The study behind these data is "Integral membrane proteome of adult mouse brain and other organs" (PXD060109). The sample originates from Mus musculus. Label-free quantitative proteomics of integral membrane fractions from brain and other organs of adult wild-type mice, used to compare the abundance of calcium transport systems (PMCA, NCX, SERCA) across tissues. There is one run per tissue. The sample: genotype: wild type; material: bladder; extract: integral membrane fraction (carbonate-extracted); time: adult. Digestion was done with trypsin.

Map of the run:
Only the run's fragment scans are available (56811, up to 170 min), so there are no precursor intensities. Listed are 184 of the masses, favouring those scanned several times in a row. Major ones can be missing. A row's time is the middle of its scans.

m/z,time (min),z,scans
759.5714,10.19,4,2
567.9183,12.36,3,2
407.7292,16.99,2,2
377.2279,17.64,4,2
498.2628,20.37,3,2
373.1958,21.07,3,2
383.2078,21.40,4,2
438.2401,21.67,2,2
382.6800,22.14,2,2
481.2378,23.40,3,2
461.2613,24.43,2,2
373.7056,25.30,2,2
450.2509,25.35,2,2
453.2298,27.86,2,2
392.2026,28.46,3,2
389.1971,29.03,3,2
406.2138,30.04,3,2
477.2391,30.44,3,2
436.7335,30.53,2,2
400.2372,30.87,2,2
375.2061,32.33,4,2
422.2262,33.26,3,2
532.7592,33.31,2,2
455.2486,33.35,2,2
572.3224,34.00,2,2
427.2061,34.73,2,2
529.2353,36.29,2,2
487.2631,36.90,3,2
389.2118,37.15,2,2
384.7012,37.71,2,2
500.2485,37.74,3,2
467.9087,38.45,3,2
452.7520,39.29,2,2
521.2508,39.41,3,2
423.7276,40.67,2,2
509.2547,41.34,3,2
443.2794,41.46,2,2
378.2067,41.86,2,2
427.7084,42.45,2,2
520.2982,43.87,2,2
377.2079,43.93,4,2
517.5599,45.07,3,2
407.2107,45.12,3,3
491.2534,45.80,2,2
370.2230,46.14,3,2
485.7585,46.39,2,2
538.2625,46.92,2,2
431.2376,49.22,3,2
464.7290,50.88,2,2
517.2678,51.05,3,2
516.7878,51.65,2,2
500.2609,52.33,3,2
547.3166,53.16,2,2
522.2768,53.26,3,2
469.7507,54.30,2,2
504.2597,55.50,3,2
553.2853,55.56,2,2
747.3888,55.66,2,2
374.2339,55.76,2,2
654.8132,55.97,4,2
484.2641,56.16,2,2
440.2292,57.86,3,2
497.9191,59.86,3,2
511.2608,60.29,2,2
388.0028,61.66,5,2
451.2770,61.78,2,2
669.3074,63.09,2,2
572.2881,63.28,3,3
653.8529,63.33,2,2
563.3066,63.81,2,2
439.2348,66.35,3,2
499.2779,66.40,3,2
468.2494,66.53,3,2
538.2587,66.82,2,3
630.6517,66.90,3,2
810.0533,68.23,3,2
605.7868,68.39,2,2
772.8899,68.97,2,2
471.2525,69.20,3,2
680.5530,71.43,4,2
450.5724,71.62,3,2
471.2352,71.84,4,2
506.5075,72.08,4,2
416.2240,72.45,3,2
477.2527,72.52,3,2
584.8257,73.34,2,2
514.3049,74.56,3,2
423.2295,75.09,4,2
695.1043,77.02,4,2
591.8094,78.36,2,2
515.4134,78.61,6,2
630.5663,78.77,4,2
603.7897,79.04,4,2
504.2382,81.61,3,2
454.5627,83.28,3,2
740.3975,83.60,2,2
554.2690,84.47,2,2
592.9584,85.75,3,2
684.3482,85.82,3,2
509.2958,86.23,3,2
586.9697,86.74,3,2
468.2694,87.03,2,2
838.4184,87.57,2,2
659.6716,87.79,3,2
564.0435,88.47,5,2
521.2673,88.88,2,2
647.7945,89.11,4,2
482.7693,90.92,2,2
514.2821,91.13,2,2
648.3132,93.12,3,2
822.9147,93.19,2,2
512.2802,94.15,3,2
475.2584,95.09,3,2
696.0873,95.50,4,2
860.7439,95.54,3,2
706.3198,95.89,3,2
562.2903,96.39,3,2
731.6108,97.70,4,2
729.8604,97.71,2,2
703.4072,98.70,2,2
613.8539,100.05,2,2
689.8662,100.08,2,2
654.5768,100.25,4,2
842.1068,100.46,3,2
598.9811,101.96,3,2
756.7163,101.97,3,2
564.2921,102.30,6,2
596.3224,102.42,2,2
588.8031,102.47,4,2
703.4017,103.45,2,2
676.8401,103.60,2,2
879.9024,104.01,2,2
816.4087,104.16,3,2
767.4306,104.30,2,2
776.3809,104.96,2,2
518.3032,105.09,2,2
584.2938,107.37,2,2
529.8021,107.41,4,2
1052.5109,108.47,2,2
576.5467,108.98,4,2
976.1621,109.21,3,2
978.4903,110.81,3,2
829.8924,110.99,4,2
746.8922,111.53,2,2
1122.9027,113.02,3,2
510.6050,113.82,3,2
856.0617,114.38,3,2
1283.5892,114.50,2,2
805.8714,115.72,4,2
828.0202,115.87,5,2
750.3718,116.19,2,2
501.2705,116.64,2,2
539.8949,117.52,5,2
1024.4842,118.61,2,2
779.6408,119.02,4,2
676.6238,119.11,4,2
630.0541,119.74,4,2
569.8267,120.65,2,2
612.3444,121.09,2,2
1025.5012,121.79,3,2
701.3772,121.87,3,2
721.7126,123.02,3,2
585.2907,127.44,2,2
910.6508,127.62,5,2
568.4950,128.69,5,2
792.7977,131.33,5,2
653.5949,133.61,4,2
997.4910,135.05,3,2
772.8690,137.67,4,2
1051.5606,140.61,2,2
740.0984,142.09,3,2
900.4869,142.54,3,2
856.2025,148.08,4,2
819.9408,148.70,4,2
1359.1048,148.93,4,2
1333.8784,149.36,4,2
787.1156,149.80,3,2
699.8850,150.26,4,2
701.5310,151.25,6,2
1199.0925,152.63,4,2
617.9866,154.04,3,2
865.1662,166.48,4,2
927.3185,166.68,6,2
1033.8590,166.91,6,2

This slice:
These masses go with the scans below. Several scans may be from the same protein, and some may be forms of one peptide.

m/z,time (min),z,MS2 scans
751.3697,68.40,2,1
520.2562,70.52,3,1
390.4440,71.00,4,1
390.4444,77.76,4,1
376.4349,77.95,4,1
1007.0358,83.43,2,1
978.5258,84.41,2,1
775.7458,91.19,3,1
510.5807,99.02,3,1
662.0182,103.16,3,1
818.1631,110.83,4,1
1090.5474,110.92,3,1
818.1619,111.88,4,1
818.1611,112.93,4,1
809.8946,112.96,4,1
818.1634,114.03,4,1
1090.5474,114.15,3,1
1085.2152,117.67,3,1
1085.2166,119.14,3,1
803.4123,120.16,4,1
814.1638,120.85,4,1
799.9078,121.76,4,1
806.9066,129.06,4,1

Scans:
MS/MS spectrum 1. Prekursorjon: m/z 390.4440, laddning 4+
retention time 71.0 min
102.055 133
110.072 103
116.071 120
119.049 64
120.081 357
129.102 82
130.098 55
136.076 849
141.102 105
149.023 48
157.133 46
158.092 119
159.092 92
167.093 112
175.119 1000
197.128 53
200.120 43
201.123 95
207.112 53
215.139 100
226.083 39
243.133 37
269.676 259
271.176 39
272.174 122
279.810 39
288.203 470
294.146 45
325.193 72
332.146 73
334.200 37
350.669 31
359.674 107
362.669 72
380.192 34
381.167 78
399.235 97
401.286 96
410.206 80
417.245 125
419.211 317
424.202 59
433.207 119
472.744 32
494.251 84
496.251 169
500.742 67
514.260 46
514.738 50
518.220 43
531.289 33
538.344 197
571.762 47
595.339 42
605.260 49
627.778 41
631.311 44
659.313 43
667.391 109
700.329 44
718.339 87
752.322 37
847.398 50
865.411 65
Assigned peaks: 175.119 -> y1 +R | 288.203 -> y2 +L | 417.245 -> y3 +E | 531.289 -> y4 +N | 494.251 -> b3 +[+57.0215]-IWH | 631.311 -> b4 +H | 718.339 -> b5 +S | 359.674 -> b5(2+) | 865.411 -> b6 +F | 433.207 -> b6(2+) | 514.738 -> b7(2+) +Y | 571.762 -> b8(2+) +N | 158.092 -> y1-NH3 | 271.176 -> y2-NH3 | 399.235 -> y3-H2O | 200.120 -> y3-H2O(2+) | 514.260 -> y4-NH3 | 700.329 -> b5-H2O | 350.669 -> b5-H2O(2+) | 847.398 -> b6-H2O | 424.202 -> b6-H2O(2+) | 215.139 -> int EL-CO | 243.133 -> int EL | 102.055 -> imm. E | 110.072 -> imm. H | 120.081 -> imm. F | 136.076 -> imm. Y | 159.092 -> imm. W
Ranking:
1. [+57.0215]-IWHHSFYNELR [0.55]
2. IWH[+57.0215]HSFYNELR [0.15]

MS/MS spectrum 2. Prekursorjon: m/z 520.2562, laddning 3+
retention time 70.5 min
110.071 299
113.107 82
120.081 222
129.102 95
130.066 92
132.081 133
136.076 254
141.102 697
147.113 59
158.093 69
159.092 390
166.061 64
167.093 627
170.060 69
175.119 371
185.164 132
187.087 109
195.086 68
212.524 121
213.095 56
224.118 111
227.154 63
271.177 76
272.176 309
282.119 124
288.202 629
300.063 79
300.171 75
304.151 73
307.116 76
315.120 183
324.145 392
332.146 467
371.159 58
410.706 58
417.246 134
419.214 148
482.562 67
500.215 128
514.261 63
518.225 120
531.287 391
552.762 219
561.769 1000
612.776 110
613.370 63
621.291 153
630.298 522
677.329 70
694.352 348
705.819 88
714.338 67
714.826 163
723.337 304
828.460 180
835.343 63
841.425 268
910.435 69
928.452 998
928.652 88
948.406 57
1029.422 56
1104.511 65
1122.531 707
Assigned peaks: 175.119 -> y1 +R | 288.202 -> y2 +L | 417.246 -> y3 +E | 531.287 -> y4 +N | 694.352 -> y5 +Y | 841.425 -> y6 +F | 928.452 -> y7 +S | 1122.531 -> y8 +H[+57.0215] | 561.769 -> y8(2+) | 630.298 -> y9(2+) +H | 723.337 -> y10(2+) +W | 482.562 -> y10(3+) | 300.171 -> b2 +IW | 158.093 -> y1-NH3 | 271.177 -> y2-NH3 | 677.329 -> y5-NH3 | 910.435 -> y7-H2O | 1104.511 -> y8-H2O | 552.762 -> y8-H2O(2+) | 621.291 -> y9-H2O(2+) | 714.338 -> y10-H2O(2+) | 714.826 -> y10-NH3(2+) | 419.214 -> b3-H2O | 272.176 -> a2 | 282.119 -> int H[+57.0215]S | 304.151 -> int HH[+57.0215]-CO | 324.145 -> int WH | 332.146 -> int HH[+57.0215] | 518.225 -> int WHH[+57.0215] | 110.071 -> imm. H | 120.081 -> imm. F | 136.076 -> imm. Y | 159.092 -> imm. W
Ranking:
1. IWHH[+57.0215]SFYNELR [0.90]

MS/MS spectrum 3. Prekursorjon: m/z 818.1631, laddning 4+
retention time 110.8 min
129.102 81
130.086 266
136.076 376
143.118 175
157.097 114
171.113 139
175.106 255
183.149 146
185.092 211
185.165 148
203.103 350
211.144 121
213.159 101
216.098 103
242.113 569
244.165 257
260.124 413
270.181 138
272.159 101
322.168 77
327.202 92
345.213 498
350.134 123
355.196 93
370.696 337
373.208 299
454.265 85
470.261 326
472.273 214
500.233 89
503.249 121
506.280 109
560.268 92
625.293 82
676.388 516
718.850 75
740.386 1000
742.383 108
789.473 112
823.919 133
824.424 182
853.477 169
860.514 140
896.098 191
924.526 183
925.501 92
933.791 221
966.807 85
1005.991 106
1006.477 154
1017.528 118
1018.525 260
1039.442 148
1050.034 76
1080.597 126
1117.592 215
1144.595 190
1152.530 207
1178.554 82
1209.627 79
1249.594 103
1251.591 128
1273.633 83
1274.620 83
Assigned peaks: 506.280 -> y4 | 322.168 -> y5(2+) +H | 740.386 -> y6 +P | 370.696 -> y6(2+) | 853.477 -> y7 +L | 1144.595 -> y10 +GYA | 1273.633 -> y11 +E | 718.850 -> y12(2+) +Y | 823.919 -> y14(2+) +PI | 203.103 -> b2 +TT | 260.124 -> b3 +G | 373.208 -> b4 +I | 472.273 -> b5 +V | 676.388 -> y6-CH4SO | 789.473 -> y7-CH4SO | 860.514 -> y8-CH4SO | 1080.597 -> y10-CH4SO | 1018.525 -> y17-H2O(2+) | 185.092 -> b2-H2O | 242.113 -> b3-H2O | 355.196 -> b4-H2O | 454.265 -> b5-H2O | 175.106 -> a2 | 345.213 -> a4 | 129.102 -> int GV-CO | 143.118 -> int GI-CO | 157.097 -> int GV | 171.113 -> int GI | 183.149 -> int PI-CO | 185.165 -> int IV-CO | 211.144 -> int PI | 213.159 -> int IV | 270.181 -> int GIV | 272.159 -> int TGI | 350.134 -> int YEG | 503.249 -> int PIYE | 560.268 -> int PIYEG | 136.076 -> imm. Y | 824.424 -> y14(2+) isotope
Ranking:
1. TTGIVLDSGDGVTH[+57.0215]NVPIYEGYALPHAIM[+15.9949]R [0.20]
2. TTGIVLD[+57.0215]SGDGVTHNVPIYEGYALPHAIM[+15.9949]R [0.10]
3. TTGIVLDSGD[+57.0215]GVTHNVPIYEGYALPHAIM[+15.9949]R [0.10]

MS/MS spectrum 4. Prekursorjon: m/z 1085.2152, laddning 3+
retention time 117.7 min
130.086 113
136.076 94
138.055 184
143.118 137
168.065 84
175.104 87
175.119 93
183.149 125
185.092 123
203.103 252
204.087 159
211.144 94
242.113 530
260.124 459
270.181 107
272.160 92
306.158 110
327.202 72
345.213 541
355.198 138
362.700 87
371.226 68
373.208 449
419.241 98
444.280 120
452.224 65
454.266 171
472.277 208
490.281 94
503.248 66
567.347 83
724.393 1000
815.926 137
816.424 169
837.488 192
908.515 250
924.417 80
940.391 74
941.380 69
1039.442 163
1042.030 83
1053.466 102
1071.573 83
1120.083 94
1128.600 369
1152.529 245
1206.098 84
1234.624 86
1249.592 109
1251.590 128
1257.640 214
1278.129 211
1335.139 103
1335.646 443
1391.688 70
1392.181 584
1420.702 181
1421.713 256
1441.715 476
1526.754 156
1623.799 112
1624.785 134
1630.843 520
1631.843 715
Assigned peaks: 175.119 -> y1 +R | 306.158 -> y2 +M | 419.241 -> y3 +I | 490.281 -> y4 +A | 724.393 -> y6 +PH | 362.700 -> y6(2+) | 908.515 -> y8 +AL | 1071.573 -> y9 +Y | 1128.600 -> y10 +G | 1257.640 -> y11 +E | 1420.702 -> y12 +Y | 1630.843 -> y14 +PI | 815.926 -> y14(2+) | 1335.139 -> y24(2+) | 1391.688 -> y25(2+) +L | 203.103 -> b2 +TT | 260.124 -> b3 +G | 373.208 -> b4 +I | 472.277 -> b5 +V | 1623.799 -> b16 | 185.092 -> b2-H2O | 242.113 -> b3-H2O | 355.198 -> b4-H2O | 454.266 -> b5-H2O | 567.347 -> b6-H2O | 345.213 -> a4 | 444.280 -> a5 | 183.149 -> int PI-CO | 211.144 -> int PI | 270.181 -> int GIV | 272.160 -> int TGI | 371.226 -> int TGIV | 452.224 -> int GVTH[+57.0215] | 503.248 -> int PIYE | 136.076 -> imm. Y | 816.424 -> y14(2+) isotope | 1421.713 -> y12 isotope | 1631.843 -> y14 isotope
Ranking:
1. TTGIVLDSGDGVTH[+57.0215]NVPIYEGYALPHAIMR [0.40]
2. TTGIVLD[+57.0215]SGDGVTHNVPIYEGYALPHAIMR [0.15]
3. TTGIVLDSGD[+57.0215]GVTHNVPIYEGYALPHAIMR [0.15]

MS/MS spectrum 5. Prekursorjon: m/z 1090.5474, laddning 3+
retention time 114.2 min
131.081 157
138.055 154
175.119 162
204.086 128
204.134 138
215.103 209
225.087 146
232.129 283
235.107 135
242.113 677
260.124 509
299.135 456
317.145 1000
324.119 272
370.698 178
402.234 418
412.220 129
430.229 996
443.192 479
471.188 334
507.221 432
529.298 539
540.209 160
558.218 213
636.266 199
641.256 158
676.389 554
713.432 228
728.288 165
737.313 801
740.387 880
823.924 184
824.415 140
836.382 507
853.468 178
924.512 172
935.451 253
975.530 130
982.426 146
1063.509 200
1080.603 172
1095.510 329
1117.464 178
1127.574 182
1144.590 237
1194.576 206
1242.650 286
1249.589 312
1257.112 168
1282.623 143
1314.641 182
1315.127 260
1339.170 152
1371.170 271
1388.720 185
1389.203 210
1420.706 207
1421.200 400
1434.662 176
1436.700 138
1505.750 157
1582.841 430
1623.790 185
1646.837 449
Assigned peaks: 175.119 -> y1 +R | 740.387 -> y6 | 370.698 -> y6(2+) | 853.468 -> y7 +L | 924.512 -> y8 +A | 1144.590 -> y10 +GY | 1436.700 -> y12 +YE | 1646.837 -> y14 +PI | 823.924 -> y14(2+) | 1127.574 -> y20(2+) | 1257.112 -> y23(2+) +SGD | 1314.641 -> y24(2+) +D | 1371.170 -> y25(2+) +L | 1420.706 -> y26(2+) +V | 1505.750 -> y28(2+) +GI | 260.124 -> b2 +[+57.0215]-TT | 317.145 -> b3 +G | 430.229 -> b4 +I | 529.298 -> b5 +V | 1623.790 -> b16 | 676.389 -> y6-CH4SO | 1582.841 -> y14-CH4SO | 1282.623 -> y24-CH4SO(2+) | 1339.170 -> y25-CH4SO(2+) | 242.113 -> b2-H2O | 299.135 -> b3-H2O | 412.220 -> b4-H2O | 131.081 -> a1 | 232.129 -> a2 | 402.234 -> a4 | 235.107 -> int YA | 1421.200 -> y26(2+) isotope
Ranking:
1. [+57.0215]-TTGIVLDSGDGVTHNVPIYEGYALPHAIM[+15.9949]R [0.25]
2. [+57.0215]-TTGIVLDSGDGVTHNVPIYEGYALP[+15.9949]HAIMR [0.10]

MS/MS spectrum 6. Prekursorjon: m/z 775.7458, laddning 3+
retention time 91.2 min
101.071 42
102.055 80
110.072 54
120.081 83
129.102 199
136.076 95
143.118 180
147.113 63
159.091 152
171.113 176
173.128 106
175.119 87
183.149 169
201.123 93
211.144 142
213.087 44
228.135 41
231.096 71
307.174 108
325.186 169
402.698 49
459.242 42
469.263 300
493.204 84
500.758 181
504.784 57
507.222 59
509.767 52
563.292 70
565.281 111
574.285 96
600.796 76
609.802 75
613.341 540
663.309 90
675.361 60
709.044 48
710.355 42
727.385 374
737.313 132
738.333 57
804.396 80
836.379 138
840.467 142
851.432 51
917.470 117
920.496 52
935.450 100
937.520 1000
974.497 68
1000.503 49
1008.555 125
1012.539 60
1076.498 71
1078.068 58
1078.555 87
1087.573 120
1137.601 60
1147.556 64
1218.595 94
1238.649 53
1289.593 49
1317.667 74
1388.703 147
Assigned peaks: 175.119 -> y1 +R | 613.341 -> y5 | 307.174 -> y5(2+) | 727.385 -> y6 +N | 840.467 -> y7 +L | 937.520 -> y8 +P | 469.263 -> y8(2+) | 1008.555 -> y9 +A | 504.784 -> y9(2+) | 1137.601 -> y10 +E | 1238.649 -> y11 +T | 1078.068 -> y19(2+) | 171.113 -> b2 +VA | 663.309 -> b6 | 974.497 -> b9 +PTL | 1087.573 -> b10 +L | 1317.667 -> b12 +TE | 1388.703 -> b13 +A | 710.355 -> y6-NH3 | 920.496 -> y8-NH3 | 143.118 -> a2 | 183.149 -> int PL-CO | 211.144 -> int PL | 213.087 -> int TE-H2O | 228.135 -> int LN | 231.096 -> int TE | 325.186 -> int PLN | 493.204 -> int PEEH | 102.055 -> imm. E | 110.072 -> imm. H
Ranking:
1. VAPEEHPTLLTEAPLNPK[+27.9949]ANR [0.90]

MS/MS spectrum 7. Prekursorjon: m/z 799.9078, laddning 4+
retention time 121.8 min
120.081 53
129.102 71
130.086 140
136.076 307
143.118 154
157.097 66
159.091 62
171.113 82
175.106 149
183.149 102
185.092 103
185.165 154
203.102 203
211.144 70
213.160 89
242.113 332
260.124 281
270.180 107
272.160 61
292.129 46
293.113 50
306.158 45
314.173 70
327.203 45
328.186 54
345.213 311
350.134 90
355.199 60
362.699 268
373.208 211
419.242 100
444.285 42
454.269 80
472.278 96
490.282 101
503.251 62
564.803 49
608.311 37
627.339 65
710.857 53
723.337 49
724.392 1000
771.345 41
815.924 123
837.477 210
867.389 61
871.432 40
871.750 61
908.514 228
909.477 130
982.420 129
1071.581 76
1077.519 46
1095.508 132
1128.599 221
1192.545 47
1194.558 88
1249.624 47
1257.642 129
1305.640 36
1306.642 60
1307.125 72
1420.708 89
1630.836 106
Assigned peaks: 306.158 -> y2 +MR | 419.242 -> y3 +I | 490.282 -> y4 +A | 627.339 -> y5 +H | 314.173 -> y5(2+) | 724.392 -> y6 +P | 362.699 -> y6(2+) | 837.477 -> y7 +L | 908.514 -> y8 +A | 1071.581 -> y9 +Y | 1128.599 -> y10 +G | 564.803 -> y10(2+) | 1257.642 -> y11 +E | 1420.708 -> y12 +Y | 710.857 -> y12(2+) | 1630.836 -> y14 +PI | 815.924 -> y14(2+) | 1306.642 -> y24(2+) | 871.432 -> y24(3+) | 203.102 -> b2 +TT | 260.124 -> b3 +G | 373.208 -> b4 +I | 472.278 -> b5 +V | 185.092 -> b2-H2O | 242.113 -> b3-H2O | 355.199 -> b4-H2O | 454.269 -> b5-H2O | 175.106 -> a2 | 345.213 -> a4 | 444.285 -> a5 | 129.102 -> int GV-CO | 143.118 -> int GI-CO | 157.097 -> int GV | 171.113 -> int GI | 183.149 -> int PI-CO | 185.165 -> int IV-CO | 211.144 -> int PI | 213.160 -> int IV | 270.180 -> int GIV | 272.160 -> int TGI | 292.129 -> int GYA | 293.113 -> int YE | 328.186 -> int VLD | 350.134 -> int YEG | 503.251 -> int PIYE | 723.337 -> int PIYEGY | 136.076 -> imm. Y
Ranking:
1. TTGIVLDSGDGVTHNVPIYEGYALPHAIMR [0.99]

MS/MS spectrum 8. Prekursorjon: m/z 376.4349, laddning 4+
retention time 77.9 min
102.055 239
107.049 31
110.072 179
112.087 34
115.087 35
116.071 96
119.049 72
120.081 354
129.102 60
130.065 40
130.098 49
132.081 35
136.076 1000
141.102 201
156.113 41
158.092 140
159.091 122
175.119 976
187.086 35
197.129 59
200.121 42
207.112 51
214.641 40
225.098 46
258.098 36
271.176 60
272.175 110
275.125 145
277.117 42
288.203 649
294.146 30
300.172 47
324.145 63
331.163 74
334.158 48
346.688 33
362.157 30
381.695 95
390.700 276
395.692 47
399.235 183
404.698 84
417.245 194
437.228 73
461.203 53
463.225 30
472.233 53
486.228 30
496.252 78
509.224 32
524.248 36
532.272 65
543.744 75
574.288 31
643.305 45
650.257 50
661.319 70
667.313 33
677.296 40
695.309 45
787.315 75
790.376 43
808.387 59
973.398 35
Against scan 2, this peptide measures about 56.04 Da lighter. Recurring here: scan 2's b2, y1, y2 and y3.
Assigned peaks: 175.119 -> y1 +R | 288.203 -> y2 +L | 417.245 -> y3 +E | 532.272 -> y4 +N[+0.9840] | 300.172 -> b2 +IW | 437.228 -> b3 +H | 574.288 -> b4 +H | 661.319 -> b5 +S | 331.163 -> b5(2+) | 808.387 -> b6 +F | 404.698 -> b6(2+) | 486.228 -> b7(2+) +Y | 543.744 -> b8(2+) +N[+0.9840] | 158.092 -> y1-NH3 | 271.176 -> y2-NH3 | 399.235 -> y3-H2O | 200.121 -> y3-H2O(2+) | 643.305 -> b5-H2O | 790.376 -> b6-H2O | 395.692 -> b6-H2O(2+) | 272.175 -> a2 | 225.098 -> int HS | 275.125 -> int HH | 324.145 -> int WH | 362.157 -> int HHS | 461.203 -> int WHH | 509.224 -> int HHSF | 102.055 -> imm. E | 110.072 -> imm. H | 112.087 -> imm. R-NH3 | 120.081 -> imm. F | 136.076 -> imm. Y | 159.091 -> imm. W
Ranking:
1. IWHHSFYN[+0.9840]ELR [0.99]

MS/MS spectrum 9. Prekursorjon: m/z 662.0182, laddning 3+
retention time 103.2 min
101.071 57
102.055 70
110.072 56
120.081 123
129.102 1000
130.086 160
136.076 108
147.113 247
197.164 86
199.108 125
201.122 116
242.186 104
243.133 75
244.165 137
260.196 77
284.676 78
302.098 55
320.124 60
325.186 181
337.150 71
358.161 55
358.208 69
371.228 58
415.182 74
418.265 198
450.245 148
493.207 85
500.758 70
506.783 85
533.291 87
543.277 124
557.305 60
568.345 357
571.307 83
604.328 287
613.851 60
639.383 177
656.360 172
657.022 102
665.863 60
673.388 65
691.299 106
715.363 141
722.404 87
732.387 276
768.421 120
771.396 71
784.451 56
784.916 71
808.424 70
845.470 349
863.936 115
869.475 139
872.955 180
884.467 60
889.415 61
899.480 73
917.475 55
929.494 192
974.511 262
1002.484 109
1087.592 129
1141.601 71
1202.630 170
Assigned peaks: 147.113 -> y1 +K | 244.165 -> y2 +P | 358.208 -> y3 +N | 568.345 -> y5 +PL | 284.676 -> y5(2+) | 639.383 -> y6 +A | 768.421 -> y7 +E | 869.475 -> y8 +T | 199.108 -> b2 +[+27.9949]-VA | 691.299 -> b6 | 889.415 -> b8 +PT | 1002.484 -> b9 +L | 129.102 -> y1-H2O | 130.086 -> y1-NH3 | 884.467 -> y16-H2O(2+) | 337.150 -> b6-H2O(2+) | 325.186 -> int PLN | 493.207 -> int PEEH | 102.055 -> imm. E | 110.072 -> imm. H
Ranking:
1. [+27.9949]-VAPEEHPTLLTEAPLNPK [0.85]

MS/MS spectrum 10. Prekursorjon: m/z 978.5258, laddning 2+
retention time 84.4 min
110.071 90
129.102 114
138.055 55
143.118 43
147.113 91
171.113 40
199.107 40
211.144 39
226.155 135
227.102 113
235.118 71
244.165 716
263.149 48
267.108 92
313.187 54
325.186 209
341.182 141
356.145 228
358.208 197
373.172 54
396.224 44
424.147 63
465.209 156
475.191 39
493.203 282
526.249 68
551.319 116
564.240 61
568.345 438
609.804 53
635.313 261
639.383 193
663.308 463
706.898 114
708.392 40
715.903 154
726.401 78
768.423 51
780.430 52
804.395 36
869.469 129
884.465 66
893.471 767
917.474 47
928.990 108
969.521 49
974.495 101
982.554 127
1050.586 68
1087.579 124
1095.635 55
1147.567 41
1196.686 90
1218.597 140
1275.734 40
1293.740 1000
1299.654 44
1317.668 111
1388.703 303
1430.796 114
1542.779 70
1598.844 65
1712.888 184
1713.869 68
Compared with scan 9, this peptide measures about 28.00 Da lighter. Recurring here: that scan's y1, y2, y3, y5, y6, y7 and y8. Moved by the same mass: scan 9's b2 to 171.113, b6 to 663.308, b9 to 974.495.
Assigned peaks: 147.113 -> y1 +K | 244.165 -> y2 +P | 358.208 -> y3 +N | 568.345 -> y5 +PL | 639.383 -> y6 +A | 768.423 -> y7 +E | 869.469 -> y8 +T | 982.554 -> y9 +L | 1095.635 -> y10 +L | 1196.686 -> y11 +T | 1293.740 -> y12 +P | 1430.796 -> y13 +H | 715.903 -> y13(2+) | 780.430 -> y14(2+) +E | 893.471 -> y16(2+) +PE | 928.990 -> y17(2+) +A | 171.113 -> b2 +VA | 526.249 -> b5 +PEE | 663.308 -> b6 +H | 974.495 -> b9 +PTL | 1087.579 -> b10 +L | 1317.668 -> b12 +TE | 1388.703 -> b13 +A | 1598.844 -> b15 +PL | 1712.888 -> b16 +N | 129.102 -> y1-H2O | 226.155 -> y2-H2O | 341.182 -> y3-NH3 | 551.319 -> y5-NH3 | 1275.734 -> y12-H2O | 706.898 -> y13-H2O(2+) | 884.465 -> y16-H2O(2+) | 1299.654 -> b12-H2O | 143.118 -> a2 | 635.313 -> a6 | 969.521 -> prec-H2O(2+) | 199.107 -> int PT | 211.144 -> int PL | 227.102 -> int PE | 235.118 -> int HP | 267.108 -> int EH | 325.186 -> int PLN | 356.145 -> int PEE | 396.224 -> int APLN | 465.209 -> int EHPT | 493.203 -> int PEEH | 110.071 -> imm. H
Ranking:
1. VAPEEHPTLLTEAPLNPK [0.99]

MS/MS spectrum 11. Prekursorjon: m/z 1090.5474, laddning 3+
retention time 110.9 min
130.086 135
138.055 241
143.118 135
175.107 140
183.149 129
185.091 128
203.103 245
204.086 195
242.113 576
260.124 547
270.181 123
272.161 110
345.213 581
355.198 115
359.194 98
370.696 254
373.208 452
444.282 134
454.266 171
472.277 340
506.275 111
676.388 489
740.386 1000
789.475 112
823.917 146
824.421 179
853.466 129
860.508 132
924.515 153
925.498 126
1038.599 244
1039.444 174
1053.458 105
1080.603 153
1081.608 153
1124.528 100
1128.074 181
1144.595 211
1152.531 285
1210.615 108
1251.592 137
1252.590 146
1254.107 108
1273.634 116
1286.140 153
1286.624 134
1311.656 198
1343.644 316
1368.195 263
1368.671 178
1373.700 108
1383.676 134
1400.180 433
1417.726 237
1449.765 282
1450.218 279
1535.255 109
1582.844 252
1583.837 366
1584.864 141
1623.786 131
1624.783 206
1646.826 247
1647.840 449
Assigned peaks: 506.275 -> y4 | 740.386 -> y6 +PH | 370.696 -> y6(2+) | 853.466 -> y7 +L | 924.515 -> y8 +A | 1144.595 -> y10 +GY | 1273.634 -> y11 +E | 1646.826 -> y14 +PIY | 823.917 -> y14(2+) | 203.103 -> b2 +TT | 260.124 -> b3 +G | 373.208 -> b4 +I | 472.277 -> b5 +V | 1623.786 -> b16 | 676.388 -> y6-CH4SO | 789.475 -> y7-CH4SO | 860.508 -> y8-CH4SO | 1582.844 -> y14-CH4SO | 185.091 -> b2-H2O | 242.113 -> b3-H2O | 355.198 -> b4-H2O | 454.266 -> b5-H2O | 1373.700 -> b26-H2O(2+) | 175.107 -> a2 | 345.213 -> a4 | 444.282 -> a5 | 270.181 -> int GIV | 272.161 -> int TGI | 824.421 -> y14(2+) isotope | 1583.837 -> y14-CH4SO isotope | 1624.783 -> b16 isotope | 1647.840 -> y14 isotope
Ranking:
1. TTGIVLDSGDGVTH[+57.0215]NVPIYEGYALPHAIM[+15.9949]R [0.20]
2. TTGIVLD[+57.0215]SGDGVTHNVPIYEGYALPHAIM[+15.9949]R [0.10]
3. TTGIVLDSGD[+57.0215]GVTHNVPIYEGYALPHAIM[+15.9949]R [0.10]

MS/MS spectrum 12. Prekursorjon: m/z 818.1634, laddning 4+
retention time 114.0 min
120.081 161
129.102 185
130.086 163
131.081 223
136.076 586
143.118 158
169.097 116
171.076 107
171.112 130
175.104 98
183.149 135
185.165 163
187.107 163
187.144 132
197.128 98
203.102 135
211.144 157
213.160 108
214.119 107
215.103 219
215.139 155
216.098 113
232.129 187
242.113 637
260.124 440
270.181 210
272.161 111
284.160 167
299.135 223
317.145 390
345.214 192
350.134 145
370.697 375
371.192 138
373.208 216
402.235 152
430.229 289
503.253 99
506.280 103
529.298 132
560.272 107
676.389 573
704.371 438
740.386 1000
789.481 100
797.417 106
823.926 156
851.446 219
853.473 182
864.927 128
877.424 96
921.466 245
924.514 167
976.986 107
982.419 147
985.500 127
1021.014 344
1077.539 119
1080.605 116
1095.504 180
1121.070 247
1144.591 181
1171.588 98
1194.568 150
Assigned peaks: 506.280 -> y4 | 740.386 -> y6 +PH | 370.697 -> y6(2+) | 853.473 -> y7 +L | 924.514 -> y8 +A | 1144.591 -> y10 +GY | 823.926 -> y14(2+) | 260.124 -> b2 +[+57.0215]-TT | 317.145 -> b3 +G | 430.229 -> b4 +I | 529.298 -> b5 +V | 676.389 -> y6-CH4SO | 921.466 -> y16-H2O(2+) | 242.113 -> b2-H2O | 299.135 -> b3-H2O | 131.081 -> a1 | 232.129 -> a2 | 402.235 -> a4 | 143.118 -> int GI-CO | 171.112 -> int GI | 183.149 -> int PI-CO | 185.165 -> int IV-CO | 197.128 -> int VP | 211.144 -> int PI | 213.160 -> int IV | 214.119 -> int NV | 270.181 -> int GIV | 272.161 -> int TGI | 350.134 -> int YEG | 503.253 -> int PIYE | 560.272 -> int PIYEG | 136.076 -> imm. Y
Ranking:
1. [+57.0215]-TTGIVLDSGDGVTHNVPIYEGYALPHAIM[+15.9949]R [0.35]

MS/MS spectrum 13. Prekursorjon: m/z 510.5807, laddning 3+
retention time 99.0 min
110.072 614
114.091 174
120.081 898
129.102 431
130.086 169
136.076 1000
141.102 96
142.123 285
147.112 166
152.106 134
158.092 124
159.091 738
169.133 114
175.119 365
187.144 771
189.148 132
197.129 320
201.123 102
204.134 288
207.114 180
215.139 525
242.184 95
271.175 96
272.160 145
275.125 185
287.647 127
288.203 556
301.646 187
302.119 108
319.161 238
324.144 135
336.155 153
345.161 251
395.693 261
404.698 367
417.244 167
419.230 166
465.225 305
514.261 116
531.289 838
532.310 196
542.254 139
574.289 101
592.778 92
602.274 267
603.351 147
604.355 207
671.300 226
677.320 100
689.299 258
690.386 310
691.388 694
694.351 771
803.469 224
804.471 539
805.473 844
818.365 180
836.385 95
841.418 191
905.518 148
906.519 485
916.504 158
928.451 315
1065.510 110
Against scan 2, this peptide measures about 29.03 Da lighter. Recurring here: that scan's y1, y2, y3, y4, y5, y6 and y7.
Assigned peaks: 175.119 -> y1 +R | 288.203 -> y2 +L | 417.244 -> y3 +E | 531.289 -> y4 +N | 694.351 -> y5 +Y | 841.418 -> y6 +F | 928.451 -> y7 +S | 1065.510 -> y8 +H | 465.225 -> b3 +[+27.9949]-IWH | 301.646 -> b4(2+) +H | 345.161 -> b5(2+) +S | 836.385 -> b6 +F | 158.092 -> y1-NH3 | 271.175 -> y2-NH3 | 514.261 -> y4-NH3 | 677.320 -> y5-NH3 | 592.778 -> y9-H2O(2+) | 671.300 -> b5-H2O | 336.155 -> b5-H2O(2+) | 818.365 -> b6-H2O | 114.091 -> a1 | 275.125 -> int HH | 324.144 -> int WH | 110.072 -> imm. H | 120.081 -> imm. F | 136.076 -> imm. Y | 159.091 -> imm. W
Ranking:
1. [+27.9949]-IWHHSFYNELR [0.85]

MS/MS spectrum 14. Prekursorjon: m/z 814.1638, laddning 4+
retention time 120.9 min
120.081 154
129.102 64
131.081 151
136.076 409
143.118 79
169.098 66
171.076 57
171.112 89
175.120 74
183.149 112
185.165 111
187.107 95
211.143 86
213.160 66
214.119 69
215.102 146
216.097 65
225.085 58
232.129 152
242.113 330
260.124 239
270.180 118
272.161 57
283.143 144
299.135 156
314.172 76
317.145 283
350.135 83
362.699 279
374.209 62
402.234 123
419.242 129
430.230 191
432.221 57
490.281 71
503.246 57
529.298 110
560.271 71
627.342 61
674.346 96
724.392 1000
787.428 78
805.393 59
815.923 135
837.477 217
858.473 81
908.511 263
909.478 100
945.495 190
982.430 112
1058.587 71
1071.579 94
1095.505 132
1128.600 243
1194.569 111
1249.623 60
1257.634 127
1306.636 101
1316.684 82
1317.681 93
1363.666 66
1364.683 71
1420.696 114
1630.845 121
Relative to scan 7, this peptide measures about 57.02 Da heavier. Shared peaks include scan 7's y8, y9, y10, y11, y12, y14, y14(2+) and y24(2+). Shifted by that mass: scan 7's b2 to 260.124, b3 to 317.145, b4 to 430.230, b5 to 529.298.
Assigned peaks: 175.120 -> y1 +R | 419.242 -> y3 +IM | 490.281 -> y4 +A | 627.342 -> y5 +H | 314.172 -> y5(2+) | 724.392 -> y6 +P | 362.699 -> y6(2+) | 837.477 -> y7 +L | 908.511 -> y8 +A | 1071.579 -> y9 +Y | 1128.600 -> y10 +G | 1257.634 -> y11 +E | 1420.696 -> y12 +Y | 1630.845 -> y14 +PI | 815.923 -> y14(2+) | 1306.636 -> y24(2+) | 260.124 -> b2 +[+57.0215]-TT | 317.145 -> b3 +G | 430.230 -> b4 +I | 529.298 -> b5 +V | 242.113 -> b2-H2O | 299.135 -> b3-H2O | 131.081 -> a1 | 232.129 -> a2 | 402.234 -> a4 | 143.118 -> int GI-CO | 171.112 -> int GI | 183.149 -> int PI-CO | 185.165 -> int IV-CO | 211.143 -> int PI | 213.160 -> int IV | 214.119 -> int NV | 270.180 -> int GIV | 272.161 -> int TGI | 350.135 -> int YEG | 374.209 -> int PIY | 503.246 -> int PIYE | 560.271 -> int PIYEG | 136.076 -> imm. Y
Ranking:
1. [+57.0215]-TTGIVLDSGDGVTHNVPIYEGYALPHAIMR [0.75]

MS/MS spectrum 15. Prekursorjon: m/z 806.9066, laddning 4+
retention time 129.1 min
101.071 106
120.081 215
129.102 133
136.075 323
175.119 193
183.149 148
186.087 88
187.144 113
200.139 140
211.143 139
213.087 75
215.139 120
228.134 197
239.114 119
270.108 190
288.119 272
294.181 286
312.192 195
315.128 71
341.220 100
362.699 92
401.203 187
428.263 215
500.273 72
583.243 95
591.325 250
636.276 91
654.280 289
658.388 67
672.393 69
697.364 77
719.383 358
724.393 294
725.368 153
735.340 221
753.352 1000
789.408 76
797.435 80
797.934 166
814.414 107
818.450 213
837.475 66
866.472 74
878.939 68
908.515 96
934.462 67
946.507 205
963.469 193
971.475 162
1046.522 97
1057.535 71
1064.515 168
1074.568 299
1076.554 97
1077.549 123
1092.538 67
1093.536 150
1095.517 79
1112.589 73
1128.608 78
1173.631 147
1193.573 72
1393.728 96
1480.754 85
Assigned peaks: 175.119 -> y1 +R | 724.393 -> y6 | 362.699 -> y6(2+) | 837.475 -> y7 +L | 908.515 -> y8 +A | 1128.608 -> y10 +GY | 288.119 -> b3 +[+27.9949]-TTG | 401.203 -> b4 +I | 500.273 -> b5 +V | 213.087 -> b2-H2O | 270.108 -> b3-H2O | 136.075 -> imm. Y
Ranking:
1. [+27.9949]-TTGIVLDSGDGVTHNVPIYEGYALPHAIMR [0.35]

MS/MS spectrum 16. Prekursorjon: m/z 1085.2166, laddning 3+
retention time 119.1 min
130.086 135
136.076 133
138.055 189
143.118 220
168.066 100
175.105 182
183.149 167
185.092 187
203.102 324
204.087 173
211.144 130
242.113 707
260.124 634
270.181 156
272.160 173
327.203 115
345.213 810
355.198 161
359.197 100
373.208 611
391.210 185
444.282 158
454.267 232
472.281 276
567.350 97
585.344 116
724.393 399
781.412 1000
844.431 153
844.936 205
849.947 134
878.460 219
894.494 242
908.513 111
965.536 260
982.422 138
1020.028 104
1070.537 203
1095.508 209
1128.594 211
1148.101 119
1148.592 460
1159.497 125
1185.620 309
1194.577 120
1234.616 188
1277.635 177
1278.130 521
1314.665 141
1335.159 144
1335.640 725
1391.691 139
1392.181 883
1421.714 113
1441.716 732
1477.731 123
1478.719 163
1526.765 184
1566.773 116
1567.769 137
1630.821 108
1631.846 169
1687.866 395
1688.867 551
Against scan 7, the neutral mass is about 57.03 Da heavier. Recurring here: that scan's b2, b3, b4 and b5. Moved by the same mass, divided by the ion's charge: that scan's y6 to 781.412, y6(2+) to 391.210, y7 to 894.494, y8 to 965.536, y9 to 1128.594.
Assigned peaks: 781.412 -> y6 | 391.210 -> y6(2+) | 894.494 -> y7 +L | 965.536 -> y8 +A | 1128.594 -> y9 +Y | 1185.620 -> y10 +G | 1314.665 -> y11 +E | 1477.731 -> y12 +Y | 1687.866 -> y14 +PI | 1148.101 -> y20(2+) | 1277.635 -> y23(2+) +SGD | 1335.159 -> y24(2+) +D | 1391.691 -> y25(2+) +L | 203.102 -> b2 +TT | 260.124 -> b3 +G | 373.208 -> b4 +I | 472.281 -> b5 +V | 844.431 -> b9 | 1566.773 -> b16 | 1567.769 -> y29-H2O(2+) | 185.092 -> b2-H2O | 242.113 -> b3-H2O | 355.198 -> b4-H2O | 454.267 -> b5-H2O | 567.350 -> b6-H2O | 1335.640 -> b14-H2O | 175.105 -> a2 | 345.213 -> a4 | 444.282 -> a5 | 183.149 -> int PI-CO | 211.144 -> int PI | 270.181 -> int GIV | 272.160 -> int TGI | 136.076 -> imm. Y | 1278.130 -> y23(2+) isotope | 1688.867 -> y14 isotope
Ranking:
1. TTGIVLDSGDGVTHNVPIYEGYALPH[+57.0215]AIMR [0.65]
2. TTGIVLDSGDGVTHNVPIYEGYALPHAIM[+57.0215]R [0.10]

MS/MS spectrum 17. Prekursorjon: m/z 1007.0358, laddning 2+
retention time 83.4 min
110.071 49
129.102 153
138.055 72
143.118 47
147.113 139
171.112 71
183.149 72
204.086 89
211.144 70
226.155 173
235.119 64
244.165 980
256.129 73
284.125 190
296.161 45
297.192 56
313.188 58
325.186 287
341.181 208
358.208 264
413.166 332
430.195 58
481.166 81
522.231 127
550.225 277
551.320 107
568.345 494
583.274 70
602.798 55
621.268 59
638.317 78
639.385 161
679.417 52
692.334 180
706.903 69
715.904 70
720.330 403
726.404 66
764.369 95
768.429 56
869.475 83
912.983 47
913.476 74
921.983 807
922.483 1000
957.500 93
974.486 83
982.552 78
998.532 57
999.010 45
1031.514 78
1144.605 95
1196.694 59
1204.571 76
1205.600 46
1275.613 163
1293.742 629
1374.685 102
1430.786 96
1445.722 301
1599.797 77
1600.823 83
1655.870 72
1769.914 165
Assigned peaks: 147.113 -> y1 +K | 244.165 -> y2 +P | 358.208 -> y3 +N | 568.345 -> y5 +PL | 639.385 -> y6 +A | 768.429 -> y7 +E | 869.475 -> y8 +T | 982.552 -> y9 +L | 1196.694 -> y11 +TL | 1293.742 -> y12 +P | 1430.786 -> y13 +H | 715.904 -> y13(2+) | 921.983 -> y16(2+) +PE[+57.0215]E | 957.500 -> y17(2+) +A | 171.112 -> b2 +VA | 583.274 -> b5 +PE[+57.0215]E | 720.330 -> b6 +H | 1031.514 -> b9 +PTL | 1144.605 -> b10 +L | 1374.685 -> b12 +TE | 1445.722 -> b13 +A | 1655.870 -> b15 +PL | 1769.914 -> b16 +N | 129.102 -> y1-H2O | 226.155 -> y2-H2O | 341.181 -> y3-NH3 | 551.320 -> y5-NH3 | 706.903 -> y13-H2O(2+) | 912.983 -> y16-H2O(2+) | 913.476 -> y16-NH3(2+) | 143.118 -> a2 | 692.334 -> a6 | 998.532 -> prec-NH3(2+) | 183.149 -> int PL-CO | 211.144 -> int PL | 235.119 -> int HP | 256.129 -> int PE[+57.0215]-CO | 284.125 -> int PE[+57.0215] | 325.186 -> int PLN | 413.166 -> int PE[+57.0215]E | 550.225 -> int PE[+57.0215]EH | 110.071 -> imm. H | 922.483 -> y16(2+) isotope
Ranking:
1. VAPE[+57.0215]EHPTLLTEAPLNPK [0.35]
2. VAPEE[+57.0215]HPTLLTEAPLNPK [0.30]

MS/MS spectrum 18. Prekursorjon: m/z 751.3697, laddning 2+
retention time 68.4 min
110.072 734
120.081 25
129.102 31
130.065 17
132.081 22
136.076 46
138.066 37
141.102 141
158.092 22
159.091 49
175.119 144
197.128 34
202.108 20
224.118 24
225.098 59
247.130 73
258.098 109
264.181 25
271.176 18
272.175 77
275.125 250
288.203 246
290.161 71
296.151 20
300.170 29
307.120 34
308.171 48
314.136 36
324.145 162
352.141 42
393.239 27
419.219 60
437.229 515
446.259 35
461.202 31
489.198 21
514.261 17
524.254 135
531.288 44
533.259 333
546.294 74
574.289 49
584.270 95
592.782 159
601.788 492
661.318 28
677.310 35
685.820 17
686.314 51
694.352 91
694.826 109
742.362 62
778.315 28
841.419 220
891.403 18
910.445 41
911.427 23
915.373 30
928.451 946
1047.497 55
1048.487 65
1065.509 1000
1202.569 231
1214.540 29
Against scan 2, this peptide measures about 57.02 Da lighter. The peaks in common include that scan's b2, y1, y2, y4, y5, y6 and y7. Shifted by that mass, divided by the ion's charge: that scan's y8 to 1065.509, y8(2+) to 533.259, y9(2+) to 601.788, y10(2+) to 694.826.
Assigned peaks: 175.119 -> y1 +R | 288.203 -> y2 +L | 531.288 -> y4 +NE | 694.352 -> y5 +Y | 841.419 -> y6 +F | 928.451 -> y7 +S | 1065.509 -> y8 +H | 533.259 -> y8(2+) | 1202.569 -> y9 +H | 601.788 -> y9(2+) | 694.826 -> y10(2+) +W | 300.170 -> b2 +IW | 437.229 -> b3 +H | 574.289 -> b4 +H | 661.318 -> b5 +S | 1214.540 -> b9 | 158.092 -> y1-NH3 | 271.176 -> y2-NH3 | 514.261 -> y4-NH3 | 910.445 -> y7-H2O | 911.427 -> y7-NH3 | 1047.497 -> y8-H2O | 1048.487 -> y8-NH3 | 524.254 -> y8-H2O(2+) | 592.782 -> y9-H2O(2+) | 685.820 -> y10-H2O(2+) | 686.314 -> y10-NH3(2+) | 419.219 -> b3-H2O | 272.175 -> a2 | 546.294 -> a4 | 742.362 -> prec-H2O(2+) | 225.098 -> int HS | 247.130 -> int HH-CO | 275.125 -> int HH | 296.151 -> int WH-CO | 324.145 -> int WH | 461.202 -> int WHH | 110.072 -> imm. H | 120.081 -> imm. F | 136.076 -> imm. Y | 159.091 -> imm. W
Ranking:
1. IWHHSFYNELR [0.99]

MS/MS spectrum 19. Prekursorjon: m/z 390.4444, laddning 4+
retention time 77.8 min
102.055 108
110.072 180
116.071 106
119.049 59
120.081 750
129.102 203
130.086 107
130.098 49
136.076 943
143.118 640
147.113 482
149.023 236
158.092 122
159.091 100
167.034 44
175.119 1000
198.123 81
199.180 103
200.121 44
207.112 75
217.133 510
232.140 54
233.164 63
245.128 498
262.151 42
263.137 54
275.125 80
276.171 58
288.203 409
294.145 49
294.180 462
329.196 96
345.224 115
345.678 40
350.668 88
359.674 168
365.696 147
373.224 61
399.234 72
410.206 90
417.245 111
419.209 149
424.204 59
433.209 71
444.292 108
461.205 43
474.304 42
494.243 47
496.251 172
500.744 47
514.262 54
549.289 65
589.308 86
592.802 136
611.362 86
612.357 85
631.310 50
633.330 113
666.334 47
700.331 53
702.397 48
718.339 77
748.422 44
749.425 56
Assigned peaks: 175.119 -> y1 +R | 288.203 -> y2 +L | 417.245 -> y3 +E | 631.310 -> b4 | 718.339 -> b5 +S | 359.674 -> b5(2+) | 433.209 -> b6(2+) +F | 158.092 -> y1-NH3 | 399.234 -> y3-H2O | 200.121 -> y3-H2O(2+) | 514.262 -> y4-NH3 | 700.331 -> b5-H2O | 350.668 -> b5-H2O(2+) | 424.204 -> b6-H2O(2+) | 143.118 -> a1 | 329.196 -> a2 | 275.125 -> int HH | 461.205 -> int WHH | 102.055 -> imm. E | 110.072 -> imm. H | 120.081 -> imm. F | 136.076 -> imm. Y | 159.091 -> imm. W
Ranking:
1. [+57.0215]-IWHHSFYNELR [0.45]
2. IWH[+57.0215]HSFYNELR [0.15]
3. IWHH[+57.0215]SFYNELR [0.10]

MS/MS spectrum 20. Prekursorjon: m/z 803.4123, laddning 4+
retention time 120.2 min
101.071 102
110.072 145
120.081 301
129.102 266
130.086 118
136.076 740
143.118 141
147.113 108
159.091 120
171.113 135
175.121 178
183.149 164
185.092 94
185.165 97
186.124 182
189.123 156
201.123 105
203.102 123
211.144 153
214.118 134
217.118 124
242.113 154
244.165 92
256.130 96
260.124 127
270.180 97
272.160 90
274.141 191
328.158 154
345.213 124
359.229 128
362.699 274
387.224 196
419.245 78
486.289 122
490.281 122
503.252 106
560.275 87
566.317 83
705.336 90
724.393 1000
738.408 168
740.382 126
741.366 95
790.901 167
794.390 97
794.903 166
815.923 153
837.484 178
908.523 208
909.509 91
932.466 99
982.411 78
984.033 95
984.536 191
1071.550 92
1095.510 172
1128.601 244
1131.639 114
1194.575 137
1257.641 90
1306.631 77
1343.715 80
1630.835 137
Assigned peaks: no assignments
Ranking: none found

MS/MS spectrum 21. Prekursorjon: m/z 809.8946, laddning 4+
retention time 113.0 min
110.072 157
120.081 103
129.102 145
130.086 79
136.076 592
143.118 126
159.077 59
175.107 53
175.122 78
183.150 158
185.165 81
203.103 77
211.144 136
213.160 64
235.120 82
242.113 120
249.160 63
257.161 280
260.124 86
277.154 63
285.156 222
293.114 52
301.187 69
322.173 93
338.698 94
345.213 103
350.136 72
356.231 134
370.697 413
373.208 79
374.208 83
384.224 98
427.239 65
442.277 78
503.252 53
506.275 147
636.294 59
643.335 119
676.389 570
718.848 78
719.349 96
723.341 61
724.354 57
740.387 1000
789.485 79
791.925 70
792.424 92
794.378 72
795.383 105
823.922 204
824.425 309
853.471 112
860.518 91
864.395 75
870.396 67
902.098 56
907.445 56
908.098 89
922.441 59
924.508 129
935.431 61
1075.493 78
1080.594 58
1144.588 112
Relative to scan 7, the neutral mass is about 39.95 Da heavier. Shared peaks include scan 7's b2, b3 and b4.
Assigned peaks: 506.275 -> y4 | 643.335 -> y5 +H | 322.173 -> y5(2+) | 740.387 -> y6 +P | 370.697 -> y6(2+) | 853.471 -> y7 +L | 427.239 -> y7(2+) | 924.508 -> y8 +A | 1144.588 -> y10 +GY | 718.848 -> y12(2+) +YE | 823.922 -> y14(2+) +PI | 922.441 -> y25(3+) | 203.103 -> b2 +TT | 260.124 -> b3 +G | 373.208 -> b4 +I | 724.354 -> b7 +VLD[+23.9581] | 1075.493 -> b21(2+) | 442.277 -> y4-CH4SO | 676.389 -> y6-CH4SO | 338.698 -> y6-CH4SO(2+) | 1080.594 -> y10-CH4SO | 791.925 -> y14-CH4SO(2+) | 242.113 -> b3-H2O | 175.107 -> a2 | 345.213 -> a4 | 159.077 -> int TG | 183.150 -> int PI-CO | 185.165 -> int IV-CO | 211.144 -> int PI | 213.160 -> int IV | 235.120 -> int PH | 249.160 -> int IY-CO | 277.154 -> int IY | 293.114 -> int YE | 350.136 -> int YEG | 374.208 -> int PIY | 503.252 -> int PIYE | 110.072 -> imm. H | 136.076 -> imm. Y | 719.349 -> y12(2+) isotope | 792.424 -> y14-CH4SO(2+) isotope | 824.425 -> y14(2+) isotope
Ranking:
1. TTGIVLDSGDGVTHNVPIYEGYALPHAIM[+15.9949]R + an aluminium ion in place of three protons (+23.958 Da) (site open) [0.90]

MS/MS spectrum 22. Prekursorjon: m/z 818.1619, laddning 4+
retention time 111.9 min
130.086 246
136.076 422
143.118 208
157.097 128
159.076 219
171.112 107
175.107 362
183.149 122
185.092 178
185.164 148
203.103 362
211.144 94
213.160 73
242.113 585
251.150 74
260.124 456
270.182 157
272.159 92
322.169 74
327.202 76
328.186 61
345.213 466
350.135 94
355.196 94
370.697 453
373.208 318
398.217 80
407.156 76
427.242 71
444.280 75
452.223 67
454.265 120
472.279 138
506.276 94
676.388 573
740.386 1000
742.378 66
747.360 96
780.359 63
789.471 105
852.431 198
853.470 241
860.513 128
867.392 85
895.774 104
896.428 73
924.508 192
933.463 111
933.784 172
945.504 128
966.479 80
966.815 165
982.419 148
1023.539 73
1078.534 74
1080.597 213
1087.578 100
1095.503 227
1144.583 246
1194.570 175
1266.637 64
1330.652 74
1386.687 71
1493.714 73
Compared with scan 21, this peptide measures about 33.07 Da heavier. The peaks in common include scan 21's y4, y5(2+), y6, y6(2+), y7, y7(2+), y8 and y10. Shifted by that mass, divided by the ion's charge: that scan's y25(3+) to 933.463.
Assigned peaks: 506.276 -> y4 | 322.169 -> y5(2+) +H | 740.386 -> y6 +P | 370.697 -> y6(2+) | 853.470 -> y7 +L | 427.242 -> y7(2+) | 924.508 -> y8 +A | 1087.578 -> y9 +Y | 1144.583 -> y10 +G | 1330.652 -> y11 +E[+57.0215] | 1493.714 -> y12 +Y | 747.360 -> y12(2+) | 852.431 -> y14(2+) +PI | 895.774 -> y24(3+) | 933.463 -> y25(3+) +L | 966.479 -> y26(3+) +V | 203.103 -> b2 +TT | 260.124 -> b3 +G | 373.208 -> b4 +I | 472.279 -> b5 +V | 676.388 -> y6-CH4SO | 789.471 -> y7-CH4SO | 860.513 -> y8-CH4SO | 1080.597 -> y10-CH4SO | 185.092 -> b2-H2O | 242.113 -> b3-H2O | 355.196 -> b4-H2O | 454.265 -> b5-H2O | 175.107 -> a2 | 345.213 -> a4 | 444.280 -> a5 | 143.118 -> int GI-CO | 157.097 -> int GV | 159.076 -> int TG | 171.112 -> int GI | 183.149 -> int PI-CO | 185.164 -> int IV-CO | 211.144 -> int PI | 213.160 -> int IV | 270.182 -> int GIV | 272.159 -> int TGI | 328.186 -> int VLD | 350.135 -> int YE[+57.0215] | 407.156 -> int YE[+57.0215]G | 452.223 -> int VTHN | 780.359 -> int PIYE[+57.0215]GY | 136.076 -> imm. Y | 966.815 -> y26(3+) isotope
Ranking:
1. TTGIVLDSGDGVTHNVPIYE[+57.0215]GYALPHAIM[+15.9949]R [0.85]

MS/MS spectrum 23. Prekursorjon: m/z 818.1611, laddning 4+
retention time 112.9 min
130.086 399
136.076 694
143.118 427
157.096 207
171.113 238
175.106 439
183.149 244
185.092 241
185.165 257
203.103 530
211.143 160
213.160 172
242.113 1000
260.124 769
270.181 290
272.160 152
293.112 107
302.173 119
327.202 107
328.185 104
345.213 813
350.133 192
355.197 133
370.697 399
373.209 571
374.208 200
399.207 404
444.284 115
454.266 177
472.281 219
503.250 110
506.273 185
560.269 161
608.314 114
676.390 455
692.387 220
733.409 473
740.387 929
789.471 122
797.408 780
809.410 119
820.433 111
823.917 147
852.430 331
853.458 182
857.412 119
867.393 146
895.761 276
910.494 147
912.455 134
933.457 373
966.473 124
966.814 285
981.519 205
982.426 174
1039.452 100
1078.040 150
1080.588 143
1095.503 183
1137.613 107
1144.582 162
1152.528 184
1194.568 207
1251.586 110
Assigned peaks: 506.273 -> y4 | 797.408 -> y6 +PH[+57.0215] | 399.207 -> y6(2+) | 910.494 -> y7 +L | 981.519 -> y8 +A | 1144.582 -> y9 +Y | 852.430 -> y14(2+) | 1078.040 -> y18(2+) | 809.410 -> y21(3+) +DGV | 857.412 -> y23(3+) +SG | 895.761 -> y24(3+) +D | 933.457 -> y25(3+) +L | 966.473 -> y26(3+) +V | 203.103 -> b2 +TT | 260.124 -> b3 +G | 373.209 -> b4 +I | 472.281 -> b5 +V | 733.409 -> y6-CH4SO | 1080.588 -> y9-CH4SO | 1137.613 -> y10-CH4SO | 820.433 -> y14-CH4SO(2+) | 185.092 -> b2-H2O | 242.113 -> b3-H2O | 355.197 -> b4-H2O | 454.266 -> b5-H2O | 175.106 -> a2 | 345.213 -> a4 | 444.284 -> a5 | 143.118 -> int GI-CO | 157.096 -> int GV | 171.113 -> int GI | 183.149 -> int PI-CO | 185.165 -> int IV-CO | 211.143 -> int PI | 213.160 -> int IV | 270.181 -> int GIV | 272.160 -> int TGI | 293.112 -> int YE | 328.185 -> int VLD | 350.133 -> int YEG | 374.208 -> int PIY | 503.250 -> int PIYE | 560.269 -> int PIYEG | 136.076 -> imm. Y | 966.814 -> y26(3+) isotope
Ranking:
1. TTGIVLDSGDGVTHNVPIYEGYALPH[+57.0215]AIM[+15.9949]R [0.35]

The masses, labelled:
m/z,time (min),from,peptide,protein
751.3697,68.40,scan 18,IWHHSFYNELR,Actg2 (or a close relative)
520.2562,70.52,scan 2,IWHH[+57.0215]SFYNELR,Actg2 (or a close relative)
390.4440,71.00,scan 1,[+57.0215]-IWHHSFYNELR (uncertain),"Actg2 (or a close relative), if the peptide is right"
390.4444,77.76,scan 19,[+57.0215]-IWHHSFYNELR (only a guess),"Actg2 (or a close relative), if the peptide is right"
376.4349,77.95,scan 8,IWHHSFYN[+0.9840]ELR,Actg2 (or a close relative)
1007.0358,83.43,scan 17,VAPE[+57.0215]EHPTLLTEAPLNPK (only a guess),"Actg2 (or a close relative), if the peptide is right"
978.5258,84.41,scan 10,VAPEEHPTLLTEAPLNPK,Actg2 (or a close relative)
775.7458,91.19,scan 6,VAPEEHPTLLTEAPLNPK[+27.9949]ANR,Actg2 (or a close relative)
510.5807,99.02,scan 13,[+27.9949]-IWHHSFYNELR,Actg2 (or a close relative)
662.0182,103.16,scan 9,[+27.9949]-VAPEEHPTLLTEAPLNPK,Actg2 (or a close relative)
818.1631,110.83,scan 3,TTGIVLDSGDGVTH[+57.0215]NVPIYEGYALPHAIM[+15.9949]R (only a guess),"Actg2 (or a close relative), if the peptide is right"
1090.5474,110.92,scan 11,TTGIVLDSGDGVTH[+57.0215]NVPIYEGYALPHAIM[+15.9949]R (only a guess),"Actg2 (or a close relative), if the peptide is right"
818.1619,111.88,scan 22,TTGIVLDSGDGVTHNVPIYE[+57.0215]GYALPHAIM[+15.9949]R,Actg2 (or a close relative)
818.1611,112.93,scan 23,TTGIVLDSGDGVTHNVPIYEGYALPH[+57.0215]AIM[+15.9949]R (only a guess),"Actg2 (or a close relative), if the peptide is right"
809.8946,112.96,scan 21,"TTGIVLDSGDGVTHNVPIYEGYALPHAIM[+15.9949]R, carrying an aluminium ion in place of three protons (+23.958 Da) at an undetermined site",Actg2 (or a close relative)
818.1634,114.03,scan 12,[+57.0215]-TTGIVLDSGDGVTHNVPIYEGYALPHAIM[+15.9949]R (only a guess),"Actg2 (or a close relative), if the peptide is right"
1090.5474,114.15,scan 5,[+57.0215]-TTGIVLDSGDGVTHNVPIYEGYALPHAIM[+15.9949]R (only a guess),"Actg2 (or a close relative), if the peptide is right"
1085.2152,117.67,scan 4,TTGIVLDSGDGVTH[+57.0215]NVPIYEGYALPHAIMR (only a guess),"Actg2 (or a close relative), if the peptide is right"
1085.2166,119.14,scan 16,TTGIVLDSGDGVTHNVPIYEGYALPH[+57.0215]AIMR (uncertain),"Actg2 (or a close relative), if the peptide is right"
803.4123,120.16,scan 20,no label,-
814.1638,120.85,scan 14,[+57.0215]-TTGIVLDSGDGVTHNVPIYEGYALPHAIMR (uncertain),"Actg2 (or a close relative), if the peptide is right"
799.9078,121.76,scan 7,TTGIVLDSGDGVTHNVPIYEGYALPHAIMR,Actg2 (or a close relative)
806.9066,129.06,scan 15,[+27.9949]-TTGIVLDSGDGVTHNVPIYEGYALPHAIMR (only a guess),"Actg2 (or a close relative), if the peptide is right"

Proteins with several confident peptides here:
- Scans 2, 6, 7, 8, 9, 10, 13, 18, 21 and 22: 4 peptides of Actin, gamma-enteric smooth muscle (Actg2, P63268). These scans cover residues 86-117 and 149-178 of its 376 residues. Each could also come from a close relative. Scans 1, 3, 4, 5, 11, 12, 14, 15, 16, 17, 19 and 23 may belong here too.